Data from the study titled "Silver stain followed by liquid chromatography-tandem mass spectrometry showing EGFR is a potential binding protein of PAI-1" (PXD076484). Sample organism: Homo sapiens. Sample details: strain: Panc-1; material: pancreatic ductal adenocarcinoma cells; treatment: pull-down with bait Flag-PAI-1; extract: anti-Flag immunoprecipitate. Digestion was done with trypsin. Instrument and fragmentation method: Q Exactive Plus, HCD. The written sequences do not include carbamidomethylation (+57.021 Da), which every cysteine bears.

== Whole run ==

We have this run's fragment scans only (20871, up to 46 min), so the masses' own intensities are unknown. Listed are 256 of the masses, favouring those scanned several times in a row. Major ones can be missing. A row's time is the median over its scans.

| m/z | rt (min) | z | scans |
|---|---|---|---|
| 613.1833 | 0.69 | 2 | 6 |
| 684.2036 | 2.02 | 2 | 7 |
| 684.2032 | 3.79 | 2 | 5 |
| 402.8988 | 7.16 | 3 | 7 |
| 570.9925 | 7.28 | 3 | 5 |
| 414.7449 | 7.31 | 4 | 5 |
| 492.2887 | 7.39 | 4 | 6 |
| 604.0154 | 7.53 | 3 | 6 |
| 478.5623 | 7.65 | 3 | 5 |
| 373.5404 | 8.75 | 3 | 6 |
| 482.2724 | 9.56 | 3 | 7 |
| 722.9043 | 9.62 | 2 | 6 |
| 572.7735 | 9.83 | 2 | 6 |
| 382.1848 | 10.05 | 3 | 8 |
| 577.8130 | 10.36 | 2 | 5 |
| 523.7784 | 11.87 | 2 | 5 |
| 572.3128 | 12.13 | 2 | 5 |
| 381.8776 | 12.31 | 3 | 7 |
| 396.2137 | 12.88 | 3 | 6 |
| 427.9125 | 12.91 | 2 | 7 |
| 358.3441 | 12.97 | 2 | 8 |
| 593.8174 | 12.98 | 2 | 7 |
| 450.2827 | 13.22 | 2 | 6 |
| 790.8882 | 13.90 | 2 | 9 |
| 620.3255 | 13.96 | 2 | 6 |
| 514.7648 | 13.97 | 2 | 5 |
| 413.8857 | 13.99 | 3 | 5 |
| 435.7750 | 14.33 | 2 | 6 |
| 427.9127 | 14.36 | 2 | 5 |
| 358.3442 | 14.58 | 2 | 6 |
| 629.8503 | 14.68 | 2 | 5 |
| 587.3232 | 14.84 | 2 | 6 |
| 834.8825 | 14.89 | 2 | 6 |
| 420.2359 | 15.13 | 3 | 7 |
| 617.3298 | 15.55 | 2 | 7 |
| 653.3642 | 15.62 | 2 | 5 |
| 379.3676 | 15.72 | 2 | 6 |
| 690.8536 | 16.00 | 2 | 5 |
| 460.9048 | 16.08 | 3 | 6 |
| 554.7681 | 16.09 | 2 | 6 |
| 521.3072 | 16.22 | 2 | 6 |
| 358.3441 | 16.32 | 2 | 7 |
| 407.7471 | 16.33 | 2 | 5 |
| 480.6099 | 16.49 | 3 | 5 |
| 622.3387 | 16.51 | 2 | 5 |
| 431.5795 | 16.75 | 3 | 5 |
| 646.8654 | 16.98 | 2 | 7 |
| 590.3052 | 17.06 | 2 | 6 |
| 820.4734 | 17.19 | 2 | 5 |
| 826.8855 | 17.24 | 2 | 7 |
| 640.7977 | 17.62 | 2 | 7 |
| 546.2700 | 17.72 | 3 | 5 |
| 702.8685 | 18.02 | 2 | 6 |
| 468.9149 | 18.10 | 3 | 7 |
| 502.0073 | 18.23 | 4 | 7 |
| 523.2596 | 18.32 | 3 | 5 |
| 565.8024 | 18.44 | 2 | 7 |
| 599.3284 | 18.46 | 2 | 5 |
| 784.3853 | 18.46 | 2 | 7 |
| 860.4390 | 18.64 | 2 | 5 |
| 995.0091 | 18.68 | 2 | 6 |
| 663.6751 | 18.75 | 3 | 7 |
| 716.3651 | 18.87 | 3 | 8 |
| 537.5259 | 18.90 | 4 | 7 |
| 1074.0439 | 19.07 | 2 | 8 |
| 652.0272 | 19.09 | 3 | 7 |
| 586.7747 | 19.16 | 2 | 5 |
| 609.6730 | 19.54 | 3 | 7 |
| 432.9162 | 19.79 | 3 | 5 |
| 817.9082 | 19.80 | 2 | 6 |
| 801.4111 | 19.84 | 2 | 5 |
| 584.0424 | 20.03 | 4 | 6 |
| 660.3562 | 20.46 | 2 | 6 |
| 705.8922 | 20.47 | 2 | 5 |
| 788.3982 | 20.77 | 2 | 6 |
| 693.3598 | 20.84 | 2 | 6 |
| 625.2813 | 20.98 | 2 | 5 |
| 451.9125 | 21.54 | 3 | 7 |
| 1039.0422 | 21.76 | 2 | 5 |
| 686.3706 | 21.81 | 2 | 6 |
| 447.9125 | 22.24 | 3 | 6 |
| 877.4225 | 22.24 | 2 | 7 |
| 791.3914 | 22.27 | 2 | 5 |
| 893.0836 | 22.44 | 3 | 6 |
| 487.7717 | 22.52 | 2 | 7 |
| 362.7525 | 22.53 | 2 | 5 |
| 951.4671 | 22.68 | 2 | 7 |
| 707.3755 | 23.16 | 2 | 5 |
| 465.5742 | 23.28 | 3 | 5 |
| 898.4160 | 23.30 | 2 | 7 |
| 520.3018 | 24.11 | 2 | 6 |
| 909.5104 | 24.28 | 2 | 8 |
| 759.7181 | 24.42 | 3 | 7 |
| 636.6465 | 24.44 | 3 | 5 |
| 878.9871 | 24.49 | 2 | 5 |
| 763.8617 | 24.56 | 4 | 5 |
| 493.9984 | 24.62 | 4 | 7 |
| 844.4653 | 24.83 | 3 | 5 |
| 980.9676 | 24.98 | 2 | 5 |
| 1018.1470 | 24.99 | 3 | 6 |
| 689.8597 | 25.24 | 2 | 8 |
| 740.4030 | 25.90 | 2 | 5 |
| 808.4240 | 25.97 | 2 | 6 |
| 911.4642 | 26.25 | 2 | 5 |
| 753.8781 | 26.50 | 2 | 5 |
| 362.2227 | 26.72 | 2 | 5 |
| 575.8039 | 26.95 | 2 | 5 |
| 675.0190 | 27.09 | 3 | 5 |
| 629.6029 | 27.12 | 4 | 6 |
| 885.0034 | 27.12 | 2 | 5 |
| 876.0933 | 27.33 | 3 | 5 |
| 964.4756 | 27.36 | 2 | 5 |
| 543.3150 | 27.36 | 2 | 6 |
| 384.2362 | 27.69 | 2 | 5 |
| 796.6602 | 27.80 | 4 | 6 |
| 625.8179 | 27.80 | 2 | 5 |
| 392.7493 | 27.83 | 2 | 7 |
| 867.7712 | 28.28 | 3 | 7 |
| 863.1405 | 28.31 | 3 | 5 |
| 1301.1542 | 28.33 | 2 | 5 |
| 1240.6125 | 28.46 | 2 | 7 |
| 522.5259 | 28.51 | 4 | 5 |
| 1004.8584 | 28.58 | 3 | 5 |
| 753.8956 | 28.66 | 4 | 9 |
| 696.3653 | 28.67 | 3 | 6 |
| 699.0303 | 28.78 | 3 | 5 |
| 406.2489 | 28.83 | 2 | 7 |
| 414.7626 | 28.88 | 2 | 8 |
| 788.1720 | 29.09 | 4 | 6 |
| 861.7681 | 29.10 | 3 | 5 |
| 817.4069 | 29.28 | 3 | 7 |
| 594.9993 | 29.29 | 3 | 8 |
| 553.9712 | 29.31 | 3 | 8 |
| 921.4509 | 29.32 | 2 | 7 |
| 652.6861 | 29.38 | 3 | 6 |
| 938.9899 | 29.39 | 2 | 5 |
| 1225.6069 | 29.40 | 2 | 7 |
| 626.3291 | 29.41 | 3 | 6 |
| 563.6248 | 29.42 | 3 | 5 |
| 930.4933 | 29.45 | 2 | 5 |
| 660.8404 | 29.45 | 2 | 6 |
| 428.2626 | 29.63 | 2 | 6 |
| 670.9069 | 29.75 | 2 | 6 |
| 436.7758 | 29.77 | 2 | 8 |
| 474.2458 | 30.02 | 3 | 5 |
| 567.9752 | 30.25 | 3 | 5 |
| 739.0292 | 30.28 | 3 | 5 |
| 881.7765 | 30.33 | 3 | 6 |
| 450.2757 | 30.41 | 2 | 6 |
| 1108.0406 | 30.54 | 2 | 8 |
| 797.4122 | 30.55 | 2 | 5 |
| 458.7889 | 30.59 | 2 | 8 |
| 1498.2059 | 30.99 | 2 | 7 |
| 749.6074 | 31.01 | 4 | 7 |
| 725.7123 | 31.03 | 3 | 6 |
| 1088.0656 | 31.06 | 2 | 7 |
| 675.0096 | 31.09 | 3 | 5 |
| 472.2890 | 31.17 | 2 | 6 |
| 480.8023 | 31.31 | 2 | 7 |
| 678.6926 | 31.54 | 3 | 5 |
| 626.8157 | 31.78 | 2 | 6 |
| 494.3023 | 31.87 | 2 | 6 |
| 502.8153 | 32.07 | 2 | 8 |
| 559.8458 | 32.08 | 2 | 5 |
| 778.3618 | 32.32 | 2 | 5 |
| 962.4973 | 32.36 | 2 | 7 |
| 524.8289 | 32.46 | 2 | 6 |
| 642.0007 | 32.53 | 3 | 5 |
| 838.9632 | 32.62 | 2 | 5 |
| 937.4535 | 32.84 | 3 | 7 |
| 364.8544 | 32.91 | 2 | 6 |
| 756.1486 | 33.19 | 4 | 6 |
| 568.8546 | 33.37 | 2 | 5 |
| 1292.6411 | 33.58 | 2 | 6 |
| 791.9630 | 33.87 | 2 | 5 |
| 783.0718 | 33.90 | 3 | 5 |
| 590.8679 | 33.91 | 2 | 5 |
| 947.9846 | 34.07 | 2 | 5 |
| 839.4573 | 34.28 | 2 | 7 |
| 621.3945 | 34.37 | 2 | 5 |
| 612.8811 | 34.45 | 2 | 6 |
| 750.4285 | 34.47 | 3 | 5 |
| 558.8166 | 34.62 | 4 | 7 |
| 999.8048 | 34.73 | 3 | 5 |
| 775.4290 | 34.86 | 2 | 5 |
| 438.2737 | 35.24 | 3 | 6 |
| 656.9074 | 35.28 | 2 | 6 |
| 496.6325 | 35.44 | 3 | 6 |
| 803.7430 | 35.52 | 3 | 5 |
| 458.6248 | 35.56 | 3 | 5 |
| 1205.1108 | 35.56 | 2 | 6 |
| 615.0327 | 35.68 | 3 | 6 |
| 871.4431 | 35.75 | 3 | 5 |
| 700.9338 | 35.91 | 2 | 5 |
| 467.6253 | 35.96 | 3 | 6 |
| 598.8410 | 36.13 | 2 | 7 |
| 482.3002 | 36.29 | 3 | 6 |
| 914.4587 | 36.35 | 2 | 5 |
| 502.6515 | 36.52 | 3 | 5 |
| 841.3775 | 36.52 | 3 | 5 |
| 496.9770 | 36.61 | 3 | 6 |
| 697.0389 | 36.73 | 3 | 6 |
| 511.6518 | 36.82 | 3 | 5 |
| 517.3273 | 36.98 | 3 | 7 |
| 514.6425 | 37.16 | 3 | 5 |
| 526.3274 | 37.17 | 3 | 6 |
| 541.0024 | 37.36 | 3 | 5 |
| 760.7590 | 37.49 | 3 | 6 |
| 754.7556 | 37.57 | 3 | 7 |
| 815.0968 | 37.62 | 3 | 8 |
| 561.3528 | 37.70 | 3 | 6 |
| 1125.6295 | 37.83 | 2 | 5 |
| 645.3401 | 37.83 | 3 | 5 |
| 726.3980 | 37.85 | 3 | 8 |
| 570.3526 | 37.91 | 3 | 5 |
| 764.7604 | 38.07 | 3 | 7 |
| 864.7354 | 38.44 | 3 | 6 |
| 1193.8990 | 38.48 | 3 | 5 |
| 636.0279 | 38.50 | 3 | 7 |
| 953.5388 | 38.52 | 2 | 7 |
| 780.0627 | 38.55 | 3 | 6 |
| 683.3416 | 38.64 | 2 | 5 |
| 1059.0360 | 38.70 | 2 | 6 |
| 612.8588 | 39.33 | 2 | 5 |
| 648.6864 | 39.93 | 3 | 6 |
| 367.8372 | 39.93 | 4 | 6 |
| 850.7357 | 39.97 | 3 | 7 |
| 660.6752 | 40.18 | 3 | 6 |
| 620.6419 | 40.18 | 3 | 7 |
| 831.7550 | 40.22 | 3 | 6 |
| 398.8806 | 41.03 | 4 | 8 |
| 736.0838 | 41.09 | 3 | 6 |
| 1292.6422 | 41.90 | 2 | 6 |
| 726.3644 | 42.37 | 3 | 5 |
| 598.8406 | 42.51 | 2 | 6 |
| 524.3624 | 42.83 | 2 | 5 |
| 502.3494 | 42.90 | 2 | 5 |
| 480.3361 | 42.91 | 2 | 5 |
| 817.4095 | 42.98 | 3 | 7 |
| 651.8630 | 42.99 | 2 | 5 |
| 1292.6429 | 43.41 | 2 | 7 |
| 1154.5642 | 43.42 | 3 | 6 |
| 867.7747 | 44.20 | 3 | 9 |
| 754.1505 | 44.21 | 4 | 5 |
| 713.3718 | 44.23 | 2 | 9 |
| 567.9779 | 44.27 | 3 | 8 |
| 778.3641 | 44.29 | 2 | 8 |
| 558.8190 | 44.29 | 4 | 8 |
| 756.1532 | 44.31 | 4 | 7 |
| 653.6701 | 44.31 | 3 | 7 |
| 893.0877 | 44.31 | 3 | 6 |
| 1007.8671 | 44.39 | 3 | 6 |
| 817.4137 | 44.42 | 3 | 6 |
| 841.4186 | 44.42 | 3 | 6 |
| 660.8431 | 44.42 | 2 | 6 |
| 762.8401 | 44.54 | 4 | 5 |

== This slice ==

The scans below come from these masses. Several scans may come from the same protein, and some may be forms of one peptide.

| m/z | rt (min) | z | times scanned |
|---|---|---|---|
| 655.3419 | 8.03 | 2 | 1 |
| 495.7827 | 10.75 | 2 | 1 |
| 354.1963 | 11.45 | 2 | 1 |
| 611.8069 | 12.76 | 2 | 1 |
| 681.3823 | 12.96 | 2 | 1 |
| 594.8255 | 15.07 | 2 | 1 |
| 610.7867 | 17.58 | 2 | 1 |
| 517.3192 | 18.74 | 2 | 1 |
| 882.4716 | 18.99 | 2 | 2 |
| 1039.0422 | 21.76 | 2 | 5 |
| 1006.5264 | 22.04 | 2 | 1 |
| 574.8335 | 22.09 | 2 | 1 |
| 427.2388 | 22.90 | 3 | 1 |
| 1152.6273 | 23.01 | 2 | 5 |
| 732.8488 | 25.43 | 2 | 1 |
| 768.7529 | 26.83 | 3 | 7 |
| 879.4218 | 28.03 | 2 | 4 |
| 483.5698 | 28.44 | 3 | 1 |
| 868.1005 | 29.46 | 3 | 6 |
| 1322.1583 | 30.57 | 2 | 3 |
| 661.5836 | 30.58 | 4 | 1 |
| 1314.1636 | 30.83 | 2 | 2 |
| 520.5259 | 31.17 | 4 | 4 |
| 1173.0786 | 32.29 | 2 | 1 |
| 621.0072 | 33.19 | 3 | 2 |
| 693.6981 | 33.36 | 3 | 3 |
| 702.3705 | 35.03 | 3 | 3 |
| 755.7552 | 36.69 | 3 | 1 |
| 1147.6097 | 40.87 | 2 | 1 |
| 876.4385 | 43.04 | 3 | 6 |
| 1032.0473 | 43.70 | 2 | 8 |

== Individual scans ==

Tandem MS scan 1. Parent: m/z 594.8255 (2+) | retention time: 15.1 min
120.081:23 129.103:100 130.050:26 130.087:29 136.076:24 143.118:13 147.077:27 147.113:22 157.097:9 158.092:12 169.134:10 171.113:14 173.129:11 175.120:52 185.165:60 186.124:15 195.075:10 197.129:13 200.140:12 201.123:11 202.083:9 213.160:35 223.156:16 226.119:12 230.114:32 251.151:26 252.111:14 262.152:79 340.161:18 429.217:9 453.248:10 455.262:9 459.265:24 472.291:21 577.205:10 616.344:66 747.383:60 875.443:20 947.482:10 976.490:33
Top candidate: VLTQMGSPSIR
Certainty: 0.99
Also possible: n/a
Assigned peaks:
* 158.092 = y1-NH3
* 175.120 = y1
* 185.165 = a2
* 213.160 = b2
* 429.217 = y8-H2O++
* 455.262 = y4-NH3
* 472.291 = y4
* 616.344 = y6
* 747.383 = y7
* 875.443 = y8
* 976.490 = y9

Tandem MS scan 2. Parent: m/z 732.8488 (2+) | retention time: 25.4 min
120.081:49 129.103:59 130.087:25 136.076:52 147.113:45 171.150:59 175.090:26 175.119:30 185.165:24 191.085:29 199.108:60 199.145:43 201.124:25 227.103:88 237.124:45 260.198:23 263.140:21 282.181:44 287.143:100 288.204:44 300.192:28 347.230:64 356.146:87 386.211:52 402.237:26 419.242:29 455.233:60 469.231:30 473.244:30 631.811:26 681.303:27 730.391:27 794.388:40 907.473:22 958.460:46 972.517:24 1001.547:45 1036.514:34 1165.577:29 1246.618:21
Top candidate: MAPEEIIM[Oxidation]DRPF
Certainty: 0.99
Also possible: n/a
Assigned peaks:
* 120.081 = imm. F
* 175.090 = a2
* 263.140 = y2
* 419.242 = y3
* 631.811 = y10++
* 681.303 = y5
* 730.391 = y6-CH4SO
* 794.388 = y6
* 907.473 = y7
* 972.517 = y8-CH4SO
* 1036.514 = y8

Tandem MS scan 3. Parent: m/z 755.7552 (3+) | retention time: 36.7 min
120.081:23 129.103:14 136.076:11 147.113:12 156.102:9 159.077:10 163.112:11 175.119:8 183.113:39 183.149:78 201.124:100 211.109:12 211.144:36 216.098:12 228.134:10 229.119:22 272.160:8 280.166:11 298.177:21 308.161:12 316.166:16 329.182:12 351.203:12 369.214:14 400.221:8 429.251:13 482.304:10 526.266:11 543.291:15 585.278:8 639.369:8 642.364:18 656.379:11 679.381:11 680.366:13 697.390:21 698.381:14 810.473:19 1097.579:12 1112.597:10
Top candidate: KVPRFLN[Deamidated]IFSSYLNLHWK as its M+2 isotope
Certainty: 0.55
Also possible: n/a
Assigned peaks:
* 120.081 = imm. F
* 129.103 = y1-H2O
* 136.076 = imm. Y
* 147.113 = y1
* 211.144 = b2-NH3
* 316.166 = y2-NH3
* 697.390 = y5
* 810.473 = y6

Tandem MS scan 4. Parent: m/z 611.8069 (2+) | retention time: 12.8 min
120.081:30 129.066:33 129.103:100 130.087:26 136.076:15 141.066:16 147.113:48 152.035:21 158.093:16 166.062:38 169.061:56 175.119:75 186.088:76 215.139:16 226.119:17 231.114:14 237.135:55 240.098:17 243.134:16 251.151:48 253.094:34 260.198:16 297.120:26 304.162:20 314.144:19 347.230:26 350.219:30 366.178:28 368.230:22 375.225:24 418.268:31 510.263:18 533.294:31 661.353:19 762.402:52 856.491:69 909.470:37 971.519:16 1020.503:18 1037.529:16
Top candidate: GQQFTQDASLK
Certainty: 0.99
Also possible: n/a
Assigned peaks:
* 120.081 = imm. F
* 129.103 = y1-H2O
* 130.087 = y1-NH3
* 147.113 = y1
* 158.093 = a2
* 169.061 = b2-NH3
* 186.088 = b2
* 260.198 = y2
* 297.120 = b3-NH3
* 314.144 = b3
* 347.230 = y3
* 418.268 = y4
* 510.263 = y9-H2O++
* 533.294 = y5
* 661.353 = y6
* 762.402 = y7
* 909.470 = y8
* 1020.503 = y9-NH3
* 1037.529 = y9

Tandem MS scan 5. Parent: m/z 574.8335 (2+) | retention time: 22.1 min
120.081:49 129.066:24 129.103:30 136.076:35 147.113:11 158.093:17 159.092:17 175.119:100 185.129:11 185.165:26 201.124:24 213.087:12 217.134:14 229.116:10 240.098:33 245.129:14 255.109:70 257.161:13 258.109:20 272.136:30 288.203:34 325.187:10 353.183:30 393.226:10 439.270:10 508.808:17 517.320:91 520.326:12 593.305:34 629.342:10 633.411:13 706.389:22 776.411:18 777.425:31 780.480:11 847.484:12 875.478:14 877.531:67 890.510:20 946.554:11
Top candidate: DRPFLFVVR
Certainty: 0.99
Also possible: n/a
Assigned peaks:
* 120.081 = imm. F
* 158.093 = y1-NH3
* 175.119 = y1
* 217.134 = internal PF-CO
* 245.129 = internal PF
* 255.109 = b2-NH3
* 257.161 = y2-NH3
* 272.136 = b2
* 439.270 = y7++
* 508.808 = y8-NH3++
* 517.320 = y8++
* 520.326 = y4
* 629.342 = b5
* 633.411 = y5
* 776.411 = b6
* 780.480 = y6
* 847.484 = a7
* 875.478 = b7
* 877.531 = y7

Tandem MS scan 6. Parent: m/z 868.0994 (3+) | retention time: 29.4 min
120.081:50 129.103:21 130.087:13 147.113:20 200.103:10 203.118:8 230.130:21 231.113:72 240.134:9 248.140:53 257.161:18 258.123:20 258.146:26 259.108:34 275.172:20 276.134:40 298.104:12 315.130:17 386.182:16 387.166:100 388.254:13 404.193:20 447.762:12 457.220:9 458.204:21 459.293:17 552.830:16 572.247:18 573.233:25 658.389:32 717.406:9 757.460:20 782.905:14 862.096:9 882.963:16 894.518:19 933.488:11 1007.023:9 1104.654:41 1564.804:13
Top candidate: QFQADFTSLSDQ[Deamidated]EPLHVAQALQK
Certainty: 0.95
Also possible: n/a
Assigned peaks:
* 120.081 = imm. F
* 129.103 = y1-H2O
* 130.087 = y1-NH3
* 147.113 = y1
* 200.103 = internal QA
* 248.140 = a2
* 257.161 = y2-H2O
* 258.123 = b2-H2O
* 258.146 = y2-NH3
* 259.108 = b2-NH3
* 275.172 = y2
* 276.134 = b2
* 315.130 = internal QAD
* 386.182 = b3-H2O
* 387.166 = b3-NH3
* 388.254 = y3
* 404.193 = b3
* 447.762 = y8++
* 457.220 = b4-H2O
* 458.204 = b4-NH3
* 459.293 = y4
* 552.830 = y10++
* 572.247 = b5-H2O
* 573.233 = b5-NH3
* 658.389 = y6
* 757.460 = y7
* 782.905 = y14++
* 862.096 = precursor-H2O+++
* 882.963 = y16++
* 894.518 = y8
* 933.488 = y17++
* 1007.023 = y18++
* 1104.654 = y10
* 1564.804 = y14

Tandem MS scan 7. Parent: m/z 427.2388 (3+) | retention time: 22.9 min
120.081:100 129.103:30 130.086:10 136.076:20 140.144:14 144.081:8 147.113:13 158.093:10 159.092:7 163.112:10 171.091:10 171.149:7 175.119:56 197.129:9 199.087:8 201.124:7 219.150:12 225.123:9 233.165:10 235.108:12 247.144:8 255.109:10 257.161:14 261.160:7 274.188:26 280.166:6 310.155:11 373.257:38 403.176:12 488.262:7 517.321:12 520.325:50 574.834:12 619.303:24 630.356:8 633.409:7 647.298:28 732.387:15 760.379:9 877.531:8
Relative to scan 5, this peptide measures about 131.04 Da heavier. The peaks in common include scan 5's y1, y4, y5, y7 and y8++. Shifted by that mass: that scan's b2 to 403.176 (b3 here), b5 to 760.379 (b6 here).
Top candidate: MDRPFLFVVR
Certainty: 0.99
Also possible: n/a
Assigned peaks:
* 120.081 = imm. F
* 158.093 = y1-NH3
* 175.119 = y1
* 219.150 = internal FV-CO
* 233.165 = internal FL-CO
* 247.144 = internal FV
* 257.161 = y2-NH3
* 261.160 = internal FL
* 274.188 = y2
* 373.257 = y3
* 403.176 = b3
* 517.321 = y8++
* 520.325 = y4
* 574.834 = y9++
* 619.303 = a5
* 633.409 = y5
* 647.298 = b5
* 732.387 = a6
* 760.379 = b6
* 877.531 = y7

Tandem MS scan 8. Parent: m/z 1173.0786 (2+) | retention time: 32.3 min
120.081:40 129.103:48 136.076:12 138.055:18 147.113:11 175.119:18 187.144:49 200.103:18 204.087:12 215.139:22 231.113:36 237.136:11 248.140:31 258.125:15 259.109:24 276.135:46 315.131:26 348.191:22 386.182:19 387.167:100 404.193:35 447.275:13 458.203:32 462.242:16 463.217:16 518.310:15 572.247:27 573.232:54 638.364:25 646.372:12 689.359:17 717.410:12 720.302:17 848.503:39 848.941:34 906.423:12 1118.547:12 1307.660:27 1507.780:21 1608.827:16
Compared with scan 6, the neutral mass is about 257.13 Da lighter. Shared peaks include scan 6's b2 and b3. Moved by the same mass: scan 6's y14 to 1307.660 (y12 here).
Top candidate: QFQADFTSLSDQEPLHVAQAL
Certainty: 0.90
Also possible: n/a
Assigned peaks:
* 120.081 = imm. F
* 200.103 = internal QA
* 237.136 = internal HV
* 248.140 = a2
* 258.125 = b2-H2O
* 259.109 = b2-NH3
* 276.135 = b2
* 315.131 = internal QAD
* 386.182 = b3-H2O
* 387.167 = b3-NH3
* 404.193 = b3
* 447.275 = internal PLHV
* 458.203 = b4-NH3
* 518.310 = internal PLHVA
* 572.247 = b5-H2O
* 573.232 = b5-NH3
* 638.364 = y6
* 646.372 = internal PLHVAQ
* 720.302 = b6-NH3
* 848.503 = y8
* 1307.660 = y12
* 1507.780 = y14
* 1608.827 = y15

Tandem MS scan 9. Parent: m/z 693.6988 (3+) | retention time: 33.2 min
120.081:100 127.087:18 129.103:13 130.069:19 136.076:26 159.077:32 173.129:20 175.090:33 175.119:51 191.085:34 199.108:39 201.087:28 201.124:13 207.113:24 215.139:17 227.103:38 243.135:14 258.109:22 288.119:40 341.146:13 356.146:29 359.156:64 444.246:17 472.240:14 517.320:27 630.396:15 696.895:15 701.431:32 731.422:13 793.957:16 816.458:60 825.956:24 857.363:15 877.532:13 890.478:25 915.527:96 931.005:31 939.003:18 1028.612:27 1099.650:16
Against scan 7, this peptide measures about 799.38 Da heavier. Recurring here: that scan's y1, y7 and y8++.
Top candidate: MAPEEIIM[Oxidation]DRPFLFVVR
Certainty: 0.85
Also possible: n/a
Assigned peaks:
* 120.081 = imm. F
* 175.090 = a2
* 175.119 = y1
* 356.146 = internal PEE
* 517.320 = y8++
* 793.957 = y13-CH4SO++
* 825.956 = y13++
* 877.532 = y7
* 890.478 = y14++
* 939.003 = y15++
Another precursor seems to contribute: TGEAIVDAALSALR/2 at m/z 693.88, with b2 159.077, b3 288.119, b4 359.156, b5 472.240, y6 630.396, y7 701.431, y8 816.458, y9 915.527, y10 1028.612, y11 1099.650

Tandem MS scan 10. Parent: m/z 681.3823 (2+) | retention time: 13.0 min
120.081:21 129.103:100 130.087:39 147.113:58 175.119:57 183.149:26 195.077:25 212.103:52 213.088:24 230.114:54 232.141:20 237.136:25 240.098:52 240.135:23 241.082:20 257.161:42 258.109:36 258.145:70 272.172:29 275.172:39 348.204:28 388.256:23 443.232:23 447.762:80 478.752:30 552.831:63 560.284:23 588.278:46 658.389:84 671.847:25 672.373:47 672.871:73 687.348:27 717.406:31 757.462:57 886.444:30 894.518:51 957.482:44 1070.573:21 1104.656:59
Relative to scan 6, the neutral mass is about 1240.53 Da lighter. Recurring here: scan 6's y2, y3, y6, y7, y8, y8++, y10 and y10++.
Top candidate: QEPLHVAQALQK
Certainty: 0.99
Also possible: n/a
Assigned peaks:
* 129.103 = y1-H2O
* 130.087 = y1-NH3
* 147.113 = y1
* 230.114 = a2
* 237.136 = internal HV
* 240.098 = b2-H2O
* 241.082 = b2-NH3
* 257.161 = y2-H2O
* 258.109 = b2
* 258.145 = y2-NH3
* 275.172 = y2
* 348.204 = internal PLH
* 388.256 = y3
* 443.232 = b8-H2O++
* 447.762 = y8++
* 478.752 = b9-H2O++
* 552.831 = y10++
* 588.278 = b5-NH3
* 658.389 = y6
* 672.373 = precursor-H2O++
* 672.871 = precursor-NH3++
* 687.348 = b6-NH3
* 757.462 = y7
* 886.444 = b8-NH3
* 894.518 = y8
* 957.482 = b9-NH3
* 1070.573 = b10-NH3
* 1104.656 = y10

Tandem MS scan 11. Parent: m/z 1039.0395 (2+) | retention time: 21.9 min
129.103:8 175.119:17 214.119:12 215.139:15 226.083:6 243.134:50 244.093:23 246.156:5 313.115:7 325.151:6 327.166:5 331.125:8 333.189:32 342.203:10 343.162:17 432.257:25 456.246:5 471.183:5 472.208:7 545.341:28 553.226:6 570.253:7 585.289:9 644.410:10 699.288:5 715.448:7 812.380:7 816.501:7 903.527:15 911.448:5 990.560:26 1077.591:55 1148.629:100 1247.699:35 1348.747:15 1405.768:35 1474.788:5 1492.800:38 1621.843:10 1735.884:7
Top candidate: IEVNESGTVASSSTAVIVSAR
Certainty: 0.99
Also possible: n/a
Assigned peaks:
* 175.119 = y1
* 214.119 = internal VN
* 215.139 = a2
* 226.083 = internal NE-H2O
* 243.134 = b2
* 244.093 = internal NE
* 246.156 = y2
* 313.115 = internal NES-H2O
* 325.151 = internal EVN-H2O
* 331.125 = internal NES
* 333.189 = y3
* 342.203 = b3
* 343.162 = internal EVN
* 432.257 = y4
* 456.246 = b4
* 472.208 = internal EVNE
* 545.341 = y5
* 585.289 = b5
* 644.410 = y6
* 715.448 = y7
* 812.380 = b8-H2O
* 816.501 = y8
* 903.527 = y9
* 911.448 = b9-H2O
* 990.560 = y10
* 1077.591 = y11
* 1148.629 = y12
* 1247.699 = y13
* 1348.747 = y14
* 1405.768 = y15
* 1474.788 = y16-H2O
* 1492.800 = y16
* 1621.843 = y17
* 1735.884 = y18

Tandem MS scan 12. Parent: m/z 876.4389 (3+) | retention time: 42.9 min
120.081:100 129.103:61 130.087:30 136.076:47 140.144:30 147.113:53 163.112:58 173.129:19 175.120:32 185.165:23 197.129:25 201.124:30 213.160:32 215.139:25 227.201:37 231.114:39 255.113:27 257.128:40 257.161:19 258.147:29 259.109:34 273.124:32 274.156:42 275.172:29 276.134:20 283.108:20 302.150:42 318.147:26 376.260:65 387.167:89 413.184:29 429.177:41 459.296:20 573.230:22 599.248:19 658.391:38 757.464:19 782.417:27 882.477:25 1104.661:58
Top candidate: no peptide assigned

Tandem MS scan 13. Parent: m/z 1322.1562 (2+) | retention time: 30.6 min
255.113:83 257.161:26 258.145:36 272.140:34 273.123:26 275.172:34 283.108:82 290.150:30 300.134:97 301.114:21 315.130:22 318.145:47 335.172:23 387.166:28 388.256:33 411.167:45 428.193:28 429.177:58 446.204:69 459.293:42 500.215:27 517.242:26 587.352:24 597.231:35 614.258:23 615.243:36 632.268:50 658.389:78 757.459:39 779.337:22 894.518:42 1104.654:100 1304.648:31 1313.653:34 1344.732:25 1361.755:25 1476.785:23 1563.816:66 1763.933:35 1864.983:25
Against scan 6, the neutral mass is about 41.02 Da heavier. The peaks in common include that scan's y2, y3, y4, y6, y7, y8 and y10.
Top candidate: [Acetyl]-QFQADFTSLSDQEPLHVAQALQK
Certainty: 0.70
Also possible: n/a
Assigned peaks:
* 257.161 = y2-H2O
* 258.145 = y2-NH3
* 275.172 = y2
* 290.150 = a2
* 300.134 = b2-H2O
* 315.130 = internal QAD
* 318.145 = b2
* 388.256 = y3
* 428.193 = b3-H2O
* 429.177 = b3-NH3
* 446.204 = b3
* 459.293 = y4
* 500.215 = b4-NH3
* 517.242 = b4
* 587.352 = y5
* 614.258 = b5-H2O
* 615.243 = b5-NH3
* 632.268 = b5
* 658.389 = y6
* 757.459 = y7
* 779.337 = b6
* 894.518 = y8
* 1104.654 = y10
* 1313.653 = precursor-NH3++
* 1344.732 = y12-NH3
* 1361.755 = y12
* 1476.785 = y13
* 1563.816 = y14
* 1763.933 = y16
* 1864.983 = y17

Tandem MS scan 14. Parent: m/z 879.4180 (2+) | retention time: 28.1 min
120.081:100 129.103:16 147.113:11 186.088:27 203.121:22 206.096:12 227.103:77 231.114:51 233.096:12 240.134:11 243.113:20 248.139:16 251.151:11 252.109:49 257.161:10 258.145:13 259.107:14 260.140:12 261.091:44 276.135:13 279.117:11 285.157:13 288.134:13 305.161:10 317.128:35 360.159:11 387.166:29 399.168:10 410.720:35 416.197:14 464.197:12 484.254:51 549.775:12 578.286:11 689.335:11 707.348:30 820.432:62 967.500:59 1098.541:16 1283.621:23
Top candidate: HNPTGTVLFMGQVMEP
Certainty: 0.90
Also possible: n/a
Assigned peaks:
* 120.081 = imm. F
* 186.088 = internal GQ
* 227.103 = y2-H2O
* 233.096 = internal ME-CO
* 240.134 = internal GTV-H2O
* 252.109 = b2
* 258.145 = internal GTV
* 261.091 = internal ME
* 279.117 = internal FM
* 285.157 = internal GQV
* 317.128 = internal MGQ
* 360.159 = internal VME
* 410.720 = b8++
* 416.197 = internal MGQV
* 464.197 = internal FMGQ
* 484.254 = b9++
* 549.775 = b10++
* 578.286 = b11++
* 689.335 = b7-H2O
* 707.348 = b7
* 820.432 = b8
* 967.500 = b9
* 1098.541 = b10
* 1283.621 = b12

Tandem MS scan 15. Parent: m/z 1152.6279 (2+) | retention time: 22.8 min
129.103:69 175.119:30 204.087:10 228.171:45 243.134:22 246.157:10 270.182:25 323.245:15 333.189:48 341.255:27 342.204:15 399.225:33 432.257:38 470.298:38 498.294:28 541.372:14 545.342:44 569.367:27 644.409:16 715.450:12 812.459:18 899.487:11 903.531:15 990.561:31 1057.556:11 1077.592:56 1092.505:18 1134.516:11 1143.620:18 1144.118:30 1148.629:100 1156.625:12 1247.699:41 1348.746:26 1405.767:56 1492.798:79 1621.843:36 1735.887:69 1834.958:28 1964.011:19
Relative to scan 11, this peptide measures about 227.18 Da heavier. The peaks in common include that scan's y11, y12, y13, y14, y15, y16, y17 and y18. Moved by the same mass: that scan's b3 to 569.367 (b5 here), b5 to 812.459 (b7 here).
Top candidate: VKIEVNESGTVASSSTAVIVSAR
Certainty: 0.99
Also possible: n/a
Assigned peaks:
* 175.119 = y1
* 228.171 = b2
* 243.134 = internal IE
* 246.157 = y2
* 323.245 = b3-H2O
* 333.189 = y3
* 341.255 = b3
* 342.204 = internal IEV
* 432.257 = y4
* 470.298 = b4
* 541.372 = a5
* 545.342 = y5
* 569.367 = b5
* 644.409 = y6
* 715.450 = y7
* 812.459 = b7
* 899.487 = b8
* 903.531 = y9
* 990.561 = y10
* 1057.556 = b10
* 1077.592 = y11
* 1143.620 = precursor-H2O++
* 1144.118 = precursor-NH3++
* 1148.629 = y12
* 1156.625 = b11
* 1247.699 = y13
* 1348.746 = y14
* 1405.767 = y15
* 1492.798 = y16
* 1621.843 = y17
* 1735.887 = y18
* 1834.958 = y19
* 1964.011 = y20

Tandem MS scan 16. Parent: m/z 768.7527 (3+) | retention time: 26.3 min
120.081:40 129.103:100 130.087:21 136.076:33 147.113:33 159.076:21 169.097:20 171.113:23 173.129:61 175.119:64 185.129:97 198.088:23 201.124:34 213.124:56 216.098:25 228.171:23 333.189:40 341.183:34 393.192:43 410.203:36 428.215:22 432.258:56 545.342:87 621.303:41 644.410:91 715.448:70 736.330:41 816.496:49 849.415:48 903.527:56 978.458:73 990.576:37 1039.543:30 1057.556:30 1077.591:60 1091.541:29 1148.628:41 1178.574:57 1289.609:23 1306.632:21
The same neutral mass as scan 15, in a different charge state, but 3 min later. Recurring here: scan 15's y3, y4, y5, y6, y7, y9, y11 and y12.
Top candidate: VKIEVNESGTVASSSTAVIVSAR
Certainty: 0.99
Also possible: n/a
Assigned peaks:
* 159.076 = internal GT
* 171.113 = internal VA
* 173.129 = internal TV-CO
* 175.119 = y1
* 201.124 = internal TV
* 228.171 = b2
* 333.189 = y3
* 432.258 = y4
* 545.342 = y5
* 644.410 = y6
* 715.448 = y7
* 816.496 = y8
* 903.527 = y9
* 1039.543 = b10-H2O
* 1057.556 = b10
* 1077.591 = y11
* 1148.628 = y12

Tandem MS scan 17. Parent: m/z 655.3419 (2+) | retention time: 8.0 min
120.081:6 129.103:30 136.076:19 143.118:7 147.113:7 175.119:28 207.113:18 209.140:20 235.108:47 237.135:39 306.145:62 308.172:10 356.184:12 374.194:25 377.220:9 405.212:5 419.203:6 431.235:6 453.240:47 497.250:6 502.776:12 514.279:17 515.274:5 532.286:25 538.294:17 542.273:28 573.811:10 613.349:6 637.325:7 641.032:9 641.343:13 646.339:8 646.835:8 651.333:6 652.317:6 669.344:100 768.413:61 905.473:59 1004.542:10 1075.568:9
Top candidate: YAAVHVHTNAAR
Certainty: 0.99
Also possible: n/a
Assigned peaks:
* 136.076 = imm. Y
* 175.119 = y1
* 207.113 = a2
* 209.140 = internal VH-CO
* 235.108 = b2
* 237.135 = internal VH
* 306.145 = b3
* 308.172 = internal AVH
* 374.194 = internal HVH
* 377.220 = a4
* 405.212 = b4
* 431.235 = y4
* 453.240 = y8++
* 497.250 = b9++
* 502.776 = y9++
* 514.279 = y5-H2O
* 532.286 = y5
* 538.294 = y10++
* 542.273 = b5
* 573.811 = y11++
* 613.349 = a6
* 641.343 = b6
* 646.339 = precursor-H2O++
* 646.835 = precursor-NH3++
* 651.333 = y6-H2O
* 652.317 = y6-NH3
* 669.344 = y6
* 768.413 = y7
* 905.473 = y8
* 1004.542 = y9
* 1075.568 = y10

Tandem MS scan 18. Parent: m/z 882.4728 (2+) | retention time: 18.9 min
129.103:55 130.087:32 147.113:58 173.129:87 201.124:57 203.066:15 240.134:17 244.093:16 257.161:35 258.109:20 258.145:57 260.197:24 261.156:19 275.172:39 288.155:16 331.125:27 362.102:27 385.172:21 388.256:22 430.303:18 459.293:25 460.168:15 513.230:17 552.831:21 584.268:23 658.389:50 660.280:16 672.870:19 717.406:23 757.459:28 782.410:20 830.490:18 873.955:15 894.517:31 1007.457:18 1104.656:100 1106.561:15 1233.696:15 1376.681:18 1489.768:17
Relative to scan 10, the neutral mass is about 402.18 Da heavier. Recurring here: that scan's y1, y2, y3, y6, y7, y8, y10 and y10++. Moved by the same mass: that scan's b2 to 660.280 (b6 here).
Top candidate: SLSDQEPLHVAQALQK
Certainty: 0.99
Also possible: n/a
Assigned peaks:
* 129.103 = y1-H2O
* 130.087 = y1-NH3
* 147.113 = y1
* 173.129 = a2
* 201.124 = b2
* 203.066 = internal SD
* 244.093 = internal DQ
* 257.161 = y2-H2O
* 258.109 = internal QE
* 258.145 = y2-NH3
* 275.172 = y2
* 288.155 = b3
* 331.125 = internal SDQ
* 385.172 = b4-H2O
* 388.256 = y3
* 459.293 = y4
* 460.168 = internal SDQE
* 513.230 = b5-H2O
* 552.831 = y10++
* 658.389 = y6
* 660.280 = b6
* 672.870 = y12-NH3++
* 757.459 = y7
* 782.410 = y14++
* 873.955 = precursor-NH3++
* 894.517 = y8
* 1104.656 = y10
* 1233.696 = y11
* 1376.681 = b13
* 1489.768 = b14

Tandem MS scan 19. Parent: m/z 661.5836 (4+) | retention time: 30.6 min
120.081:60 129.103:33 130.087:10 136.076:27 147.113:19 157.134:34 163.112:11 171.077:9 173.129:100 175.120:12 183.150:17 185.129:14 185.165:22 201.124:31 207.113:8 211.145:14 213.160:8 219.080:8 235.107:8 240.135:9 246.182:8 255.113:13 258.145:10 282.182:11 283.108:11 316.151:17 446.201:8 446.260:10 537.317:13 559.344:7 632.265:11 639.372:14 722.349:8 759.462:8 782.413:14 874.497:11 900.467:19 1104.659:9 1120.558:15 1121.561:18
Top candidate: [Acetyl]-QFQADFTSLSDQEPLHVAQALQK
Certainty: 0.40
Also possible: n/a
Assigned peaks:
* 120.081 = imm. F
* 129.103 = y1-H2O
* 130.087 = y1-NH3
* 147.113 = y1
* 171.077 = b1
* 258.145 = y2-NH3
* 316.151 = internal LSD
* 446.201 = b3
* 632.265 = b5
* 782.413 = y14++
* 1104.659 = y10

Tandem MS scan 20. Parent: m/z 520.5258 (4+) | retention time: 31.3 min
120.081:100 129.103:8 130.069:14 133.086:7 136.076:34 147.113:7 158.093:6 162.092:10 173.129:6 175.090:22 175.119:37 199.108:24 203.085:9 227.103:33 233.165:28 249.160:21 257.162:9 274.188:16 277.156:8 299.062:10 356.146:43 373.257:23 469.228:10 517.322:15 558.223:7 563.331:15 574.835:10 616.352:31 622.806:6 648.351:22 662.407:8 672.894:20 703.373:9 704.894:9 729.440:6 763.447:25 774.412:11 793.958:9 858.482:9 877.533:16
The same neutral mass as scan 9, in a different charge state, but 2 min earlier. Recurring here: that scan's y1, y7 and y8++.
Top candidate: MAPEEIIM[Oxidation]DRPFLFVVR
Certainty: 0.99
Also possible: n/a
Assigned peaks:
* 120.081 = imm. F
* 158.093 = y1-NH3
* 175.090 = a2
* 175.119 = y1
* 199.108 = internal PE-CO
* 203.085 = b2
* 227.103 = internal PE
* 257.162 = y2-NH3
* 274.188 = y2
* 356.146 = internal PEE
* 373.257 = y3
* 469.228 = internal PEEI
* 517.322 = y8++
* 558.223 = b5
* 574.835 = y9++
* 616.352 = y10-CH4SO++
* 648.351 = y10++
* 672.894 = y11-CH4SO++
* 704.894 = y11++
* 763.447 = y6-NH3
* 877.533 = y7

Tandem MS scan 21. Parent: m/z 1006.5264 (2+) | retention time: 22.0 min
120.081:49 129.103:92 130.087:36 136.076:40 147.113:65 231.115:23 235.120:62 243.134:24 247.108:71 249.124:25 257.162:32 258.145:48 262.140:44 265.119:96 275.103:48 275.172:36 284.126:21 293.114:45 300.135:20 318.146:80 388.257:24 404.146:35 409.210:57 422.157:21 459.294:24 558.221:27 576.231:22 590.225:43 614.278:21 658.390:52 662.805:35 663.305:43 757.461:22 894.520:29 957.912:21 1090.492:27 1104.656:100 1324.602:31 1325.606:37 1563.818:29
Against scan 18, this peptide measures about 248.11 Da heavier. Recurring here: that scan's y1, y2, y3, y4, y6, y7, y8 and y10.
Top candidate: FTSLSDQEPLHVAQALQK
Certainty: 0.99
Also possible: n/a
Assigned peaks:
* 120.081 = imm. F
* 129.103 = y1-H2O
* 130.087 = y1-NH3
* 147.113 = y1
* 231.115 = b2-H2O
* 249.124 = b2
* 257.162 = y2-H2O
* 258.145 = y2-NH3
* 275.172 = y2
* 318.146 = b3-H2O
* 388.257 = y3
* 459.294 = y4
* 658.390 = y6
* 757.461 = y7
* 894.520 = y8
* 1104.656 = y10
* 1563.818 = y14

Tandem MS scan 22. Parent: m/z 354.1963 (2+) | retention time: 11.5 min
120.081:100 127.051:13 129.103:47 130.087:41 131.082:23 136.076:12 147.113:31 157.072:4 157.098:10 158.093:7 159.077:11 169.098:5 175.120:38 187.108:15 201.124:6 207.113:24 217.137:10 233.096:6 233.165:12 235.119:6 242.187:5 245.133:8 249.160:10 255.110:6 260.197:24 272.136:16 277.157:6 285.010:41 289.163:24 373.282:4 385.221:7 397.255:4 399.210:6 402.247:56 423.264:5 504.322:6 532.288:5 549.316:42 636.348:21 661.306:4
Top candidate: ASFLGGR
Certainty: 0.99
Also possible: n/a
Assigned peaks:
* 120.081 = imm. F
* 131.082 = a2
* 158.093 = y1-NH3
* 159.077 = b2
* 175.120 = y1
* 272.136 = y3-NH3
* 289.163 = y3
* 385.221 = y4-NH3
* 402.247 = y4
* 532.288 = y5-NH3
* 549.316 = y5
* 636.348 = y6

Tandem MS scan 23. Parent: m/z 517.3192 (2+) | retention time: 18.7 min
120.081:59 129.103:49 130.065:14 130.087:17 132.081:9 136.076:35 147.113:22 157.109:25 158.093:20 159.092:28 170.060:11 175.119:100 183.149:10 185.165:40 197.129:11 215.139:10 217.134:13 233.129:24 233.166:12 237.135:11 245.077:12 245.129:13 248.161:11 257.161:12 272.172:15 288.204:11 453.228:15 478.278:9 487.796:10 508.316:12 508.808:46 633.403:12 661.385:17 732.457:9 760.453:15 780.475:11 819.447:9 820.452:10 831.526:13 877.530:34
Relative to scan 5, this peptide measures about 115.03 Da lighter. Recurring here: scan 5's y1, y5, y6 and y7. Moved by the same mass: scan 5's b6 to 661.385 (b5 here), b7 to 760.453 (b6 here).
Top candidate: RPFLFVVR
Certainty: 0.99
Also possible: n/a
Assigned peaks:
* 120.081 = imm. F
* 157.109 = y1-H2O
* 158.093 = y1-NH3
* 175.119 = y1
* 217.134 = internal PF-CO
* 237.135 = b2-NH3
* 245.129 = internal PF
* 257.161 = y2-NH3
* 508.316 = precursor-H2O++
* 508.808 = precursor-NH3++
* 633.403 = y5
* 661.385 = b5
* 732.457 = a6
* 760.453 = b6
* 780.475 = y6
* 877.530 = y7

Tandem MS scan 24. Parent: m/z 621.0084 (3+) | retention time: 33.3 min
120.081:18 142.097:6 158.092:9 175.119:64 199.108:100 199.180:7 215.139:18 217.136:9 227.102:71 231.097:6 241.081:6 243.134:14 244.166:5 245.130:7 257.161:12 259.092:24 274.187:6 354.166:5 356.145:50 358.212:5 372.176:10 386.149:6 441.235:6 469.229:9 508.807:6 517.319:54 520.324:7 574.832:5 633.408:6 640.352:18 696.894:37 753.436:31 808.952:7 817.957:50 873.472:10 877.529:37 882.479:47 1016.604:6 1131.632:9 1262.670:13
Relative to scan 7, the neutral mass is about 581.31 Da heavier. Recurring here: that scan's y1, y2, y4, y5, y7, y8++ and y9++.
Top candidate: PEEIIMDRPFLFVVR
Certainty: 0.99
Also possible: n/a
Assigned peaks:
* 120.081 = imm. F
* 158.092 = y1-NH3
* 175.119 = y1
* 199.108 = a2
* 215.139 = internal EI-CO
* 217.136 = internal IM-CO
* 227.102 = b2
* 231.097 = internal EE-CO
* 241.081 = internal EE-H2O
* 243.134 = internal EI
* 245.130 = internal IM
* 257.161 = y2-NH3
* 259.092 = internal EE
* 274.187 = y2
* 354.166 = internal EEI-H2O
* 356.145 = b3
* 358.212 = internal PFL
* 372.176 = internal EEI
* 441.235 = a4
* 469.229 = b4
* 508.807 = y8-NH3++
* 517.319 = y8++
* 520.324 = y4
* 574.832 = y9++
* 633.408 = y5
* 640.352 = y10++
* 696.894 = y11++
* 753.436 = y12++
* 808.952 = y13-H2O++
* 817.957 = y13++
* 873.472 = y14-H2O++
* 877.529 = y7
* 882.479 = y14++
* 1016.604 = y8-NH3
* 1131.632 = y9-NH3
* 1262.670 = y10-NH3

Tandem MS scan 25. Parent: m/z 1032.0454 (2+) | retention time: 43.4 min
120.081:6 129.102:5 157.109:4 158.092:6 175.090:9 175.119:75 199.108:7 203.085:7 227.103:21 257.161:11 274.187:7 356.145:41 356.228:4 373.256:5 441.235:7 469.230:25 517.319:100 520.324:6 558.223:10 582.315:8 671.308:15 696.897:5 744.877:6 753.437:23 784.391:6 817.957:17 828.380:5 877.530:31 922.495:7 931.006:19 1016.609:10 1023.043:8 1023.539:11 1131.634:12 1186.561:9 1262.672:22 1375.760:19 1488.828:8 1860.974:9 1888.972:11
Against scan 20, the neutral mass is about 16.00 Da lighter. The peaks in common include scan 20's b2, b5, y1, y2, y3, y7 and y8++. Moved by the same mass, divided by the ion's charge: that scan's y11++ to 696.897.
Top candidate: MAPEEIIMDRPFLFVVR
Certainty: 0.99
Also possible: n/a
Assigned peaks:
* 120.081 = imm. F
* 157.109 = y1-H2O
* 158.092 = y1-NH3
* 175.090 = a2
* 175.119 = y1
* 199.108 = internal PE-CO
* 203.085 = b2
* 227.103 = internal PE
* 257.161 = y2-NH3
* 274.187 = y2
* 356.145 = internal PEE
* 356.228 = y3-NH3
* 373.256 = y3
* 469.230 = internal PEEI
* 517.319 = y8++
* 520.324 = y4
* 558.223 = b5
* 582.315 = internal PEEII
* 671.308 = b6
* 696.897 = y11++
* 753.437 = y12++
* 784.391 = b7
* 817.957 = y13++
* 877.530 = y7
* 922.495 = y15-NH3++
* 931.006 = y15++
* 1016.609 = y8-NH3
* 1023.043 = precursor-H2O++
* 1023.539 = precursor-NH3++
* 1131.634 = y9-NH3
* 1186.561 = b10
* 1262.672 = y10-NH3
* 1375.760 = y11-NH3
* 1488.828 = y12-NH3
* 1860.974 = a16
* 1888.972 = b16

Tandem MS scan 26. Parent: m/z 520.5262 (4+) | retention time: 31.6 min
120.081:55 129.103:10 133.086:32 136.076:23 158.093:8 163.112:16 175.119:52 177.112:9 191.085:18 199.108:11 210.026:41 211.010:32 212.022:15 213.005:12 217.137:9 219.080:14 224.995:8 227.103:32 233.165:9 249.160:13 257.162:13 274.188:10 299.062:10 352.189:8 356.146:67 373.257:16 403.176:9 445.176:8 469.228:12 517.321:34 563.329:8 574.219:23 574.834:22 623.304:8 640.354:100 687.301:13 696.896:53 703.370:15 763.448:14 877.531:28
The same neutral mass as scan 9, at another charge, but 2 min earlier. A modification may sit on another residue here, which would move the fragments between the two sites. The peaks in common include that scan's y1, y7 and y8++.
Top candidate: M[Oxidation]APEEIIMDRPFLFVVR
Certainty: 0.99
Also possible: n/a
Assigned peaks:
* 120.081 = imm. F
* 158.093 = y1-NH3
* 175.119 = y1
* 191.085 = a2
* 199.108 = internal PE-CO
* 219.080 = b2
* 227.103 = internal PE
* 257.162 = y2-NH3
* 274.188 = y2
* 356.146 = internal PEE
* 373.257 = y3
* 403.176 = internal MDR
* 445.176 = b4
* 469.228 = internal PEEI
* 517.321 = y8++
* 574.219 = b5
* 574.834 = y9++
* 623.304 = b6-CH4SO
* 640.354 = y10++
* 687.301 = b6
* 696.896 = y11++
* 763.448 = y6-NH3
* 877.531 = y7

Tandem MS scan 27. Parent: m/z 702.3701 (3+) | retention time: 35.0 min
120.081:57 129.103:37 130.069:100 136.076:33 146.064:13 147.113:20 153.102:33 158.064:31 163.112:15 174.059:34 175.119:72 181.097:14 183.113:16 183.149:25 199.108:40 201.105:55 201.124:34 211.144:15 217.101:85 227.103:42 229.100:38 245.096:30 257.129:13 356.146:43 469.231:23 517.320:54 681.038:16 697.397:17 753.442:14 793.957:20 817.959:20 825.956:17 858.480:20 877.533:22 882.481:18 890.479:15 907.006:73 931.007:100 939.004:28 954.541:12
Compared with scan 25, the neutral mass is about 42.01 Da heavier. Shared peaks include scan 25's y1, y7, y8++, y12++, y13++ and y15++. Shifted by that mass: that scan's b2 to 245.096.
Top candidate: [Acetyl]-MAPEEIIMDRPFLFVVR
Certainty: 0.85
Also possible: n/a
Assigned peaks:
* 120.081 = imm. F
* 146.064 = a1
* 174.059 = b1
* 175.119 = y1
* 217.101 = a2
* 245.096 = b2
* 356.146 = internal PEE
* 469.231 = internal PEEI
* 517.320 = y8++
* 753.442 = y12++
* 817.959 = y13++
* 877.533 = y7
* 882.481 = y14++
* 931.007 = y15++

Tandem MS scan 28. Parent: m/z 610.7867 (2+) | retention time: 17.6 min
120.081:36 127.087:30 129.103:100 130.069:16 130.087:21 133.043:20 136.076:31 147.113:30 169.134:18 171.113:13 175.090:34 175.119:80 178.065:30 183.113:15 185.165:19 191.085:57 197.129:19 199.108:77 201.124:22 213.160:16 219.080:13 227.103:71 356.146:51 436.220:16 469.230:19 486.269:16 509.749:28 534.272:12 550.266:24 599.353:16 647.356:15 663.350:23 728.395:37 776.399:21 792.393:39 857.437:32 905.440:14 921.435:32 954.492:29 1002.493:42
Top candidate: M[Oxidation]APEEIIMDR
Certainty: 0.95
Also possible: n/a
Assigned peaks:
* 175.119 = y1
* 191.085 = a2
* 219.080 = b2
* 356.146 = internal PEE
* 469.230 = internal PEEI
* 534.272 = y4
* 647.356 = y5
* 776.399 = y6
* 905.440 = y7
* 1002.493 = y8

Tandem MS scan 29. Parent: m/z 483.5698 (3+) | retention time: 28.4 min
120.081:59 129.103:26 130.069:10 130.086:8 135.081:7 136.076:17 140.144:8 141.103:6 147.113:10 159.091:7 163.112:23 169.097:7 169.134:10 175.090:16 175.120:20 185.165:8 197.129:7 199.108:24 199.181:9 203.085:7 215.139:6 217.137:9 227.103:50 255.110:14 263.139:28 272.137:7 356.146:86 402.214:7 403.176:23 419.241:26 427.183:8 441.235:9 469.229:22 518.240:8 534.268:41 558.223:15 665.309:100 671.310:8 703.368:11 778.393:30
Against scan 2, this peptide measures about 16.00 Da lighter. The peaks in common include that scan's y2 and y3. Shifted by that mass: that scan's y5 to 665.309, y6 to 778.393.
Top candidate: MAPEEIIMDRPF
Certainty: 0.99
Also possible: n/a
Assigned peaks:
* 120.081 = imm. F
* 141.103 = internal AP-CO
* 169.097 = internal AP
* 175.090 = a2
* 199.108 = internal PE-CO
* 203.085 = b2
* 227.103 = internal PE
* 263.139 = y2
* 272.137 = internal DR
* 356.146 = internal PEE
* 402.214 = y3-NH3
* 403.176 = internal MDR
* 419.241 = y3
* 427.183 = internal APEE
* 469.229 = internal PEEI
* 534.268 = y4
* 558.223 = b5
* 665.309 = y5
* 671.310 = b6
* 778.393 = y6

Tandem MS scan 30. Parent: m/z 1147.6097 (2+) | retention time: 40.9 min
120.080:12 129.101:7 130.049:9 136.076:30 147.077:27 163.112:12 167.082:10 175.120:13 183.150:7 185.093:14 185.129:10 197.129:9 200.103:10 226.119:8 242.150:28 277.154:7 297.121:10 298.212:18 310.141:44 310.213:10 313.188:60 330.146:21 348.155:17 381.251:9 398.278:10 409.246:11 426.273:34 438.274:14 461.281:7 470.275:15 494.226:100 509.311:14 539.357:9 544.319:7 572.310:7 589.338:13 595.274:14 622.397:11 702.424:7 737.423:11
Top candidate: LQALIYPVLQALDFNTPSYQ
Certainty: 0.90
Also possible: n/a
Assigned peaks:
* 120.080 = imm. F
* 130.049 = y1-NH3
* 136.076 = imm. Y
* 147.077 = y1
* 167.082 = internal PS-H2O
* 185.093 = internal PS
* 185.129 = internal AL
* 197.129 = internal PV
* 200.103 = internal QA
* 242.150 = b2
* 277.154 = internal IY
* 298.212 = internal ALI
* 310.141 = y2
* 310.213 = internal PVL
* 313.188 = b3
* 330.146 = internal PSY-H2O
* 348.155 = internal PSY
* 398.278 = a4
* 409.246 = b4-NH3
* 426.273 = b4
* 438.274 = internal PVLQ
* 494.226 = y4
* 509.311 = internal PVLQA
* 539.357 = b5
* 595.274 = y5
* 622.397 = internal PVLQAL
* 702.424 = b6

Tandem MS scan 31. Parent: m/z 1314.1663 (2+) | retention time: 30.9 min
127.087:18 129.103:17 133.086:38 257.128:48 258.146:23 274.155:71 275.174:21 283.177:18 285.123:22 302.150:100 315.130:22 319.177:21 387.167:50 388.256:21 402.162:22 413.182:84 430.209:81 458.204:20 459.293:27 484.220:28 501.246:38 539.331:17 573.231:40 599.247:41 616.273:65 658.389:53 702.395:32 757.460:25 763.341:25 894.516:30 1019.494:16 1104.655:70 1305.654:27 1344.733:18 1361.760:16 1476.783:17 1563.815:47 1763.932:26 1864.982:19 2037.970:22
Relative to scan 6, this peptide measures about 25.04 Da heavier. Recurring here: that scan's y2, y3, y4, y6, y7, y8 and y10.
Top candidate: [Delta:H(2)C(2)]-QFQADFTSLSDQEPLHVAQALQK
Certainty: 0.90
Also possible: n/a
Assigned peaks:
* 127.087 = a1
* 129.103 = y1-H2O
* 258.146 = y2-NH3
* 274.155 = a2
* 275.174 = y2
* 285.123 = b2-NH3
* 302.150 = b2
* 315.130 = internal QAD
* 388.256 = y3
* 413.182 = b3-NH3
* 430.209 = b3
* 459.293 = y4
* 484.220 = b4-NH3
* 501.246 = b4
* 599.247 = b5-NH3
* 616.273 = b5
* 658.389 = y6
* 757.460 = y7
* 763.341 = b6
* 894.516 = y8
* 1104.655 = y10
* 1305.654 = precursor-NH3++
* 1344.733 = y12-NH3
* 1361.760 = y12
* 1476.783 = y13
* 1563.815 = y14
* 1763.932 = y16
* 1864.982 = y17

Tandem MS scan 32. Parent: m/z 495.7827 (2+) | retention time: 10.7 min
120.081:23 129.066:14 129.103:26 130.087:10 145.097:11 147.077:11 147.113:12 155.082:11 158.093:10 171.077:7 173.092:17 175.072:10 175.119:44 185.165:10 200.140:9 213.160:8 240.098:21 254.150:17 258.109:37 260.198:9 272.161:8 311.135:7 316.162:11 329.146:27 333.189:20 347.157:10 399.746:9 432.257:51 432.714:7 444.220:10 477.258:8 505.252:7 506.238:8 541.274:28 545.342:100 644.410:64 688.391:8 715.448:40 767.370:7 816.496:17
Against scan 11, this peptide measures about 1086.51 Da lighter. The peaks in common include scan 11's y1, y3, y4, y5, y6, y7 and y8.
Top candidate: SSTAVIVSAR
Certainty: 0.99
Also possible: n/a
Assigned peaks:
* 145.097 = internal TA-CO
* 147.077 = a2
* 155.082 = internal TA-H2O
* 158.093 = y1-NH3
* 173.092 = internal TA
* 175.072 = b2
* 175.119 = y1
* 185.165 = internal VI-CO
* 213.160 = internal VI
* 254.150 = internal TAV-H2O
* 258.109 = b3-H2O
* 272.161 = internal TAV
* 316.162 = y3-NH3
* 329.146 = b4-H2O
* 333.189 = y3
* 347.157 = b4
* 399.746 = y8-H2O++
* 432.257 = y4
* 545.342 = y5
* 644.410 = y6
* 715.448 = y7
* 816.496 = y8

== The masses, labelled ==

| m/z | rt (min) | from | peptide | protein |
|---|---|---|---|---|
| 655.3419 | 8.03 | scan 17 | YAAVHVHTNAAR | PPM1F |
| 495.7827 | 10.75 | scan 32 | SSTAVIVSAR | SERPINE1 |
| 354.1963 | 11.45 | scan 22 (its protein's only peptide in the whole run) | ASFLGGR | ABHD15 (rests on one peptide) |
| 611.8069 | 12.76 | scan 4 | GQQFTQDASLK | NCEH1 |
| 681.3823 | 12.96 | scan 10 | QEPLHVAQALQK | SERPINE1 |
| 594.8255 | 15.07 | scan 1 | VLTQMGSPSIR | SMAD3 |
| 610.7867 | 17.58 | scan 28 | M[Oxidation]APEEIIMDR | SERPINE1 |
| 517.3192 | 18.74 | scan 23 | RPFLFVVR | SERPINE1 |
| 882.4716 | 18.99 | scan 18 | SLSDQEPLHVAQALQK | SERPINE1 |
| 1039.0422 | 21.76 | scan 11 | IEVNESGTVASSSTAVIVSAR | SERPINE1 |
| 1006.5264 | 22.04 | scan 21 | FTSLSDQEPLHVAQALQK | SERPINE1 |
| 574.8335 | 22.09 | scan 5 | DRPFLFVVR | SERPINE1 |
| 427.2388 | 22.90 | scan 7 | MDRPFLFVVR | SERPINE1 |
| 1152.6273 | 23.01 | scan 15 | VKIEVNESGTVASSSTAVIVSAR | SERPINE1 |
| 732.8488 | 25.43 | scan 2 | MAPEEIIM[Oxidation]DRPF | SERPINE1 |
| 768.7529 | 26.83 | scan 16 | VKIEVNESGTVASSSTAVIVSAR | SERPINE1 |
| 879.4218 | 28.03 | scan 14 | HNPTGTVLFMGQVMEP | SERPINE1 |
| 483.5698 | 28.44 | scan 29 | MAPEEIIMDRPF | SERPINE1 |
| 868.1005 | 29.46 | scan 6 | QFQADFTSLSDQ[Deamidated]EPLHVAQALQK | SERPINE1 |
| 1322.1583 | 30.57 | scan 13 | [Acetyl]-QFQADFTSLSDQEPLHVAQALQK (uncertain) | SERPINE1, if the peptide is right |
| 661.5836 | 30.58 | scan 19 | [Acetyl]-QFQADFTSLSDQEPLHVAQALQK (only a guess) | SERPINE1, if the peptide is right |
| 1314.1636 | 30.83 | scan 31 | [Delta:H(2)C(2)]-QFQADFTSLSDQEPLHVAQALQK | SERPINE1 |
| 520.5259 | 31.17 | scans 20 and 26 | M[Oxidation]APEEIIMDRPFLFVVR | SERPINE1 |
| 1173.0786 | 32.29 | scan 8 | QFQADFTSLSDQEPLHVAQAL | SERPINE1 |
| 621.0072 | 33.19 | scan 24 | PEEIIMDRPFLFVVR | SERPINE1 |
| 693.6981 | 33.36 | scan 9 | MAPEEIIM[Oxidation]DRPFLFVVR | SERPINE1 |
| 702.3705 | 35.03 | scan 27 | [Acetyl]-MAPEEIIMDRPFLFVVR | SERPINE1 |
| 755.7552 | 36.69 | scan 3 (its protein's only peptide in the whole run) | KVPRFLN[Deamidated]IFSSYLNLHWK as its M+2 isotope (uncertain) | FASTKD5, if the peptide is right (rests on one peptide) |
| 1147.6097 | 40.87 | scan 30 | LQALIYPVLQALDFNTPSYQ | NCEH1 |
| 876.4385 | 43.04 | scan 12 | not assigned | - |
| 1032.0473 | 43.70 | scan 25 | MAPEEIIMDRPFLFVVR | SERPINE1 |

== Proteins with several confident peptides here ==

- Scans 2, 5, 6, 7, 8, 9, 10, 11, 14, 15, 16, 18, 20, 21, 23, 24, 25, 26, 27, 28, 29, 31 and 32: 16 peptides of Plasminogen activator inhibitor 1 (SERPINE1, P05121). These scans cover residues 324-402 of its 402 residues. Scans 13 and 19 may belong here too.
- Scans 4 and 30: 2 peptides of Neutral cholesterol ester hydrolase 1 (NCEH1, Q6PIU2). These scans cover residues 201-211 and 216-235 of its 408 residues.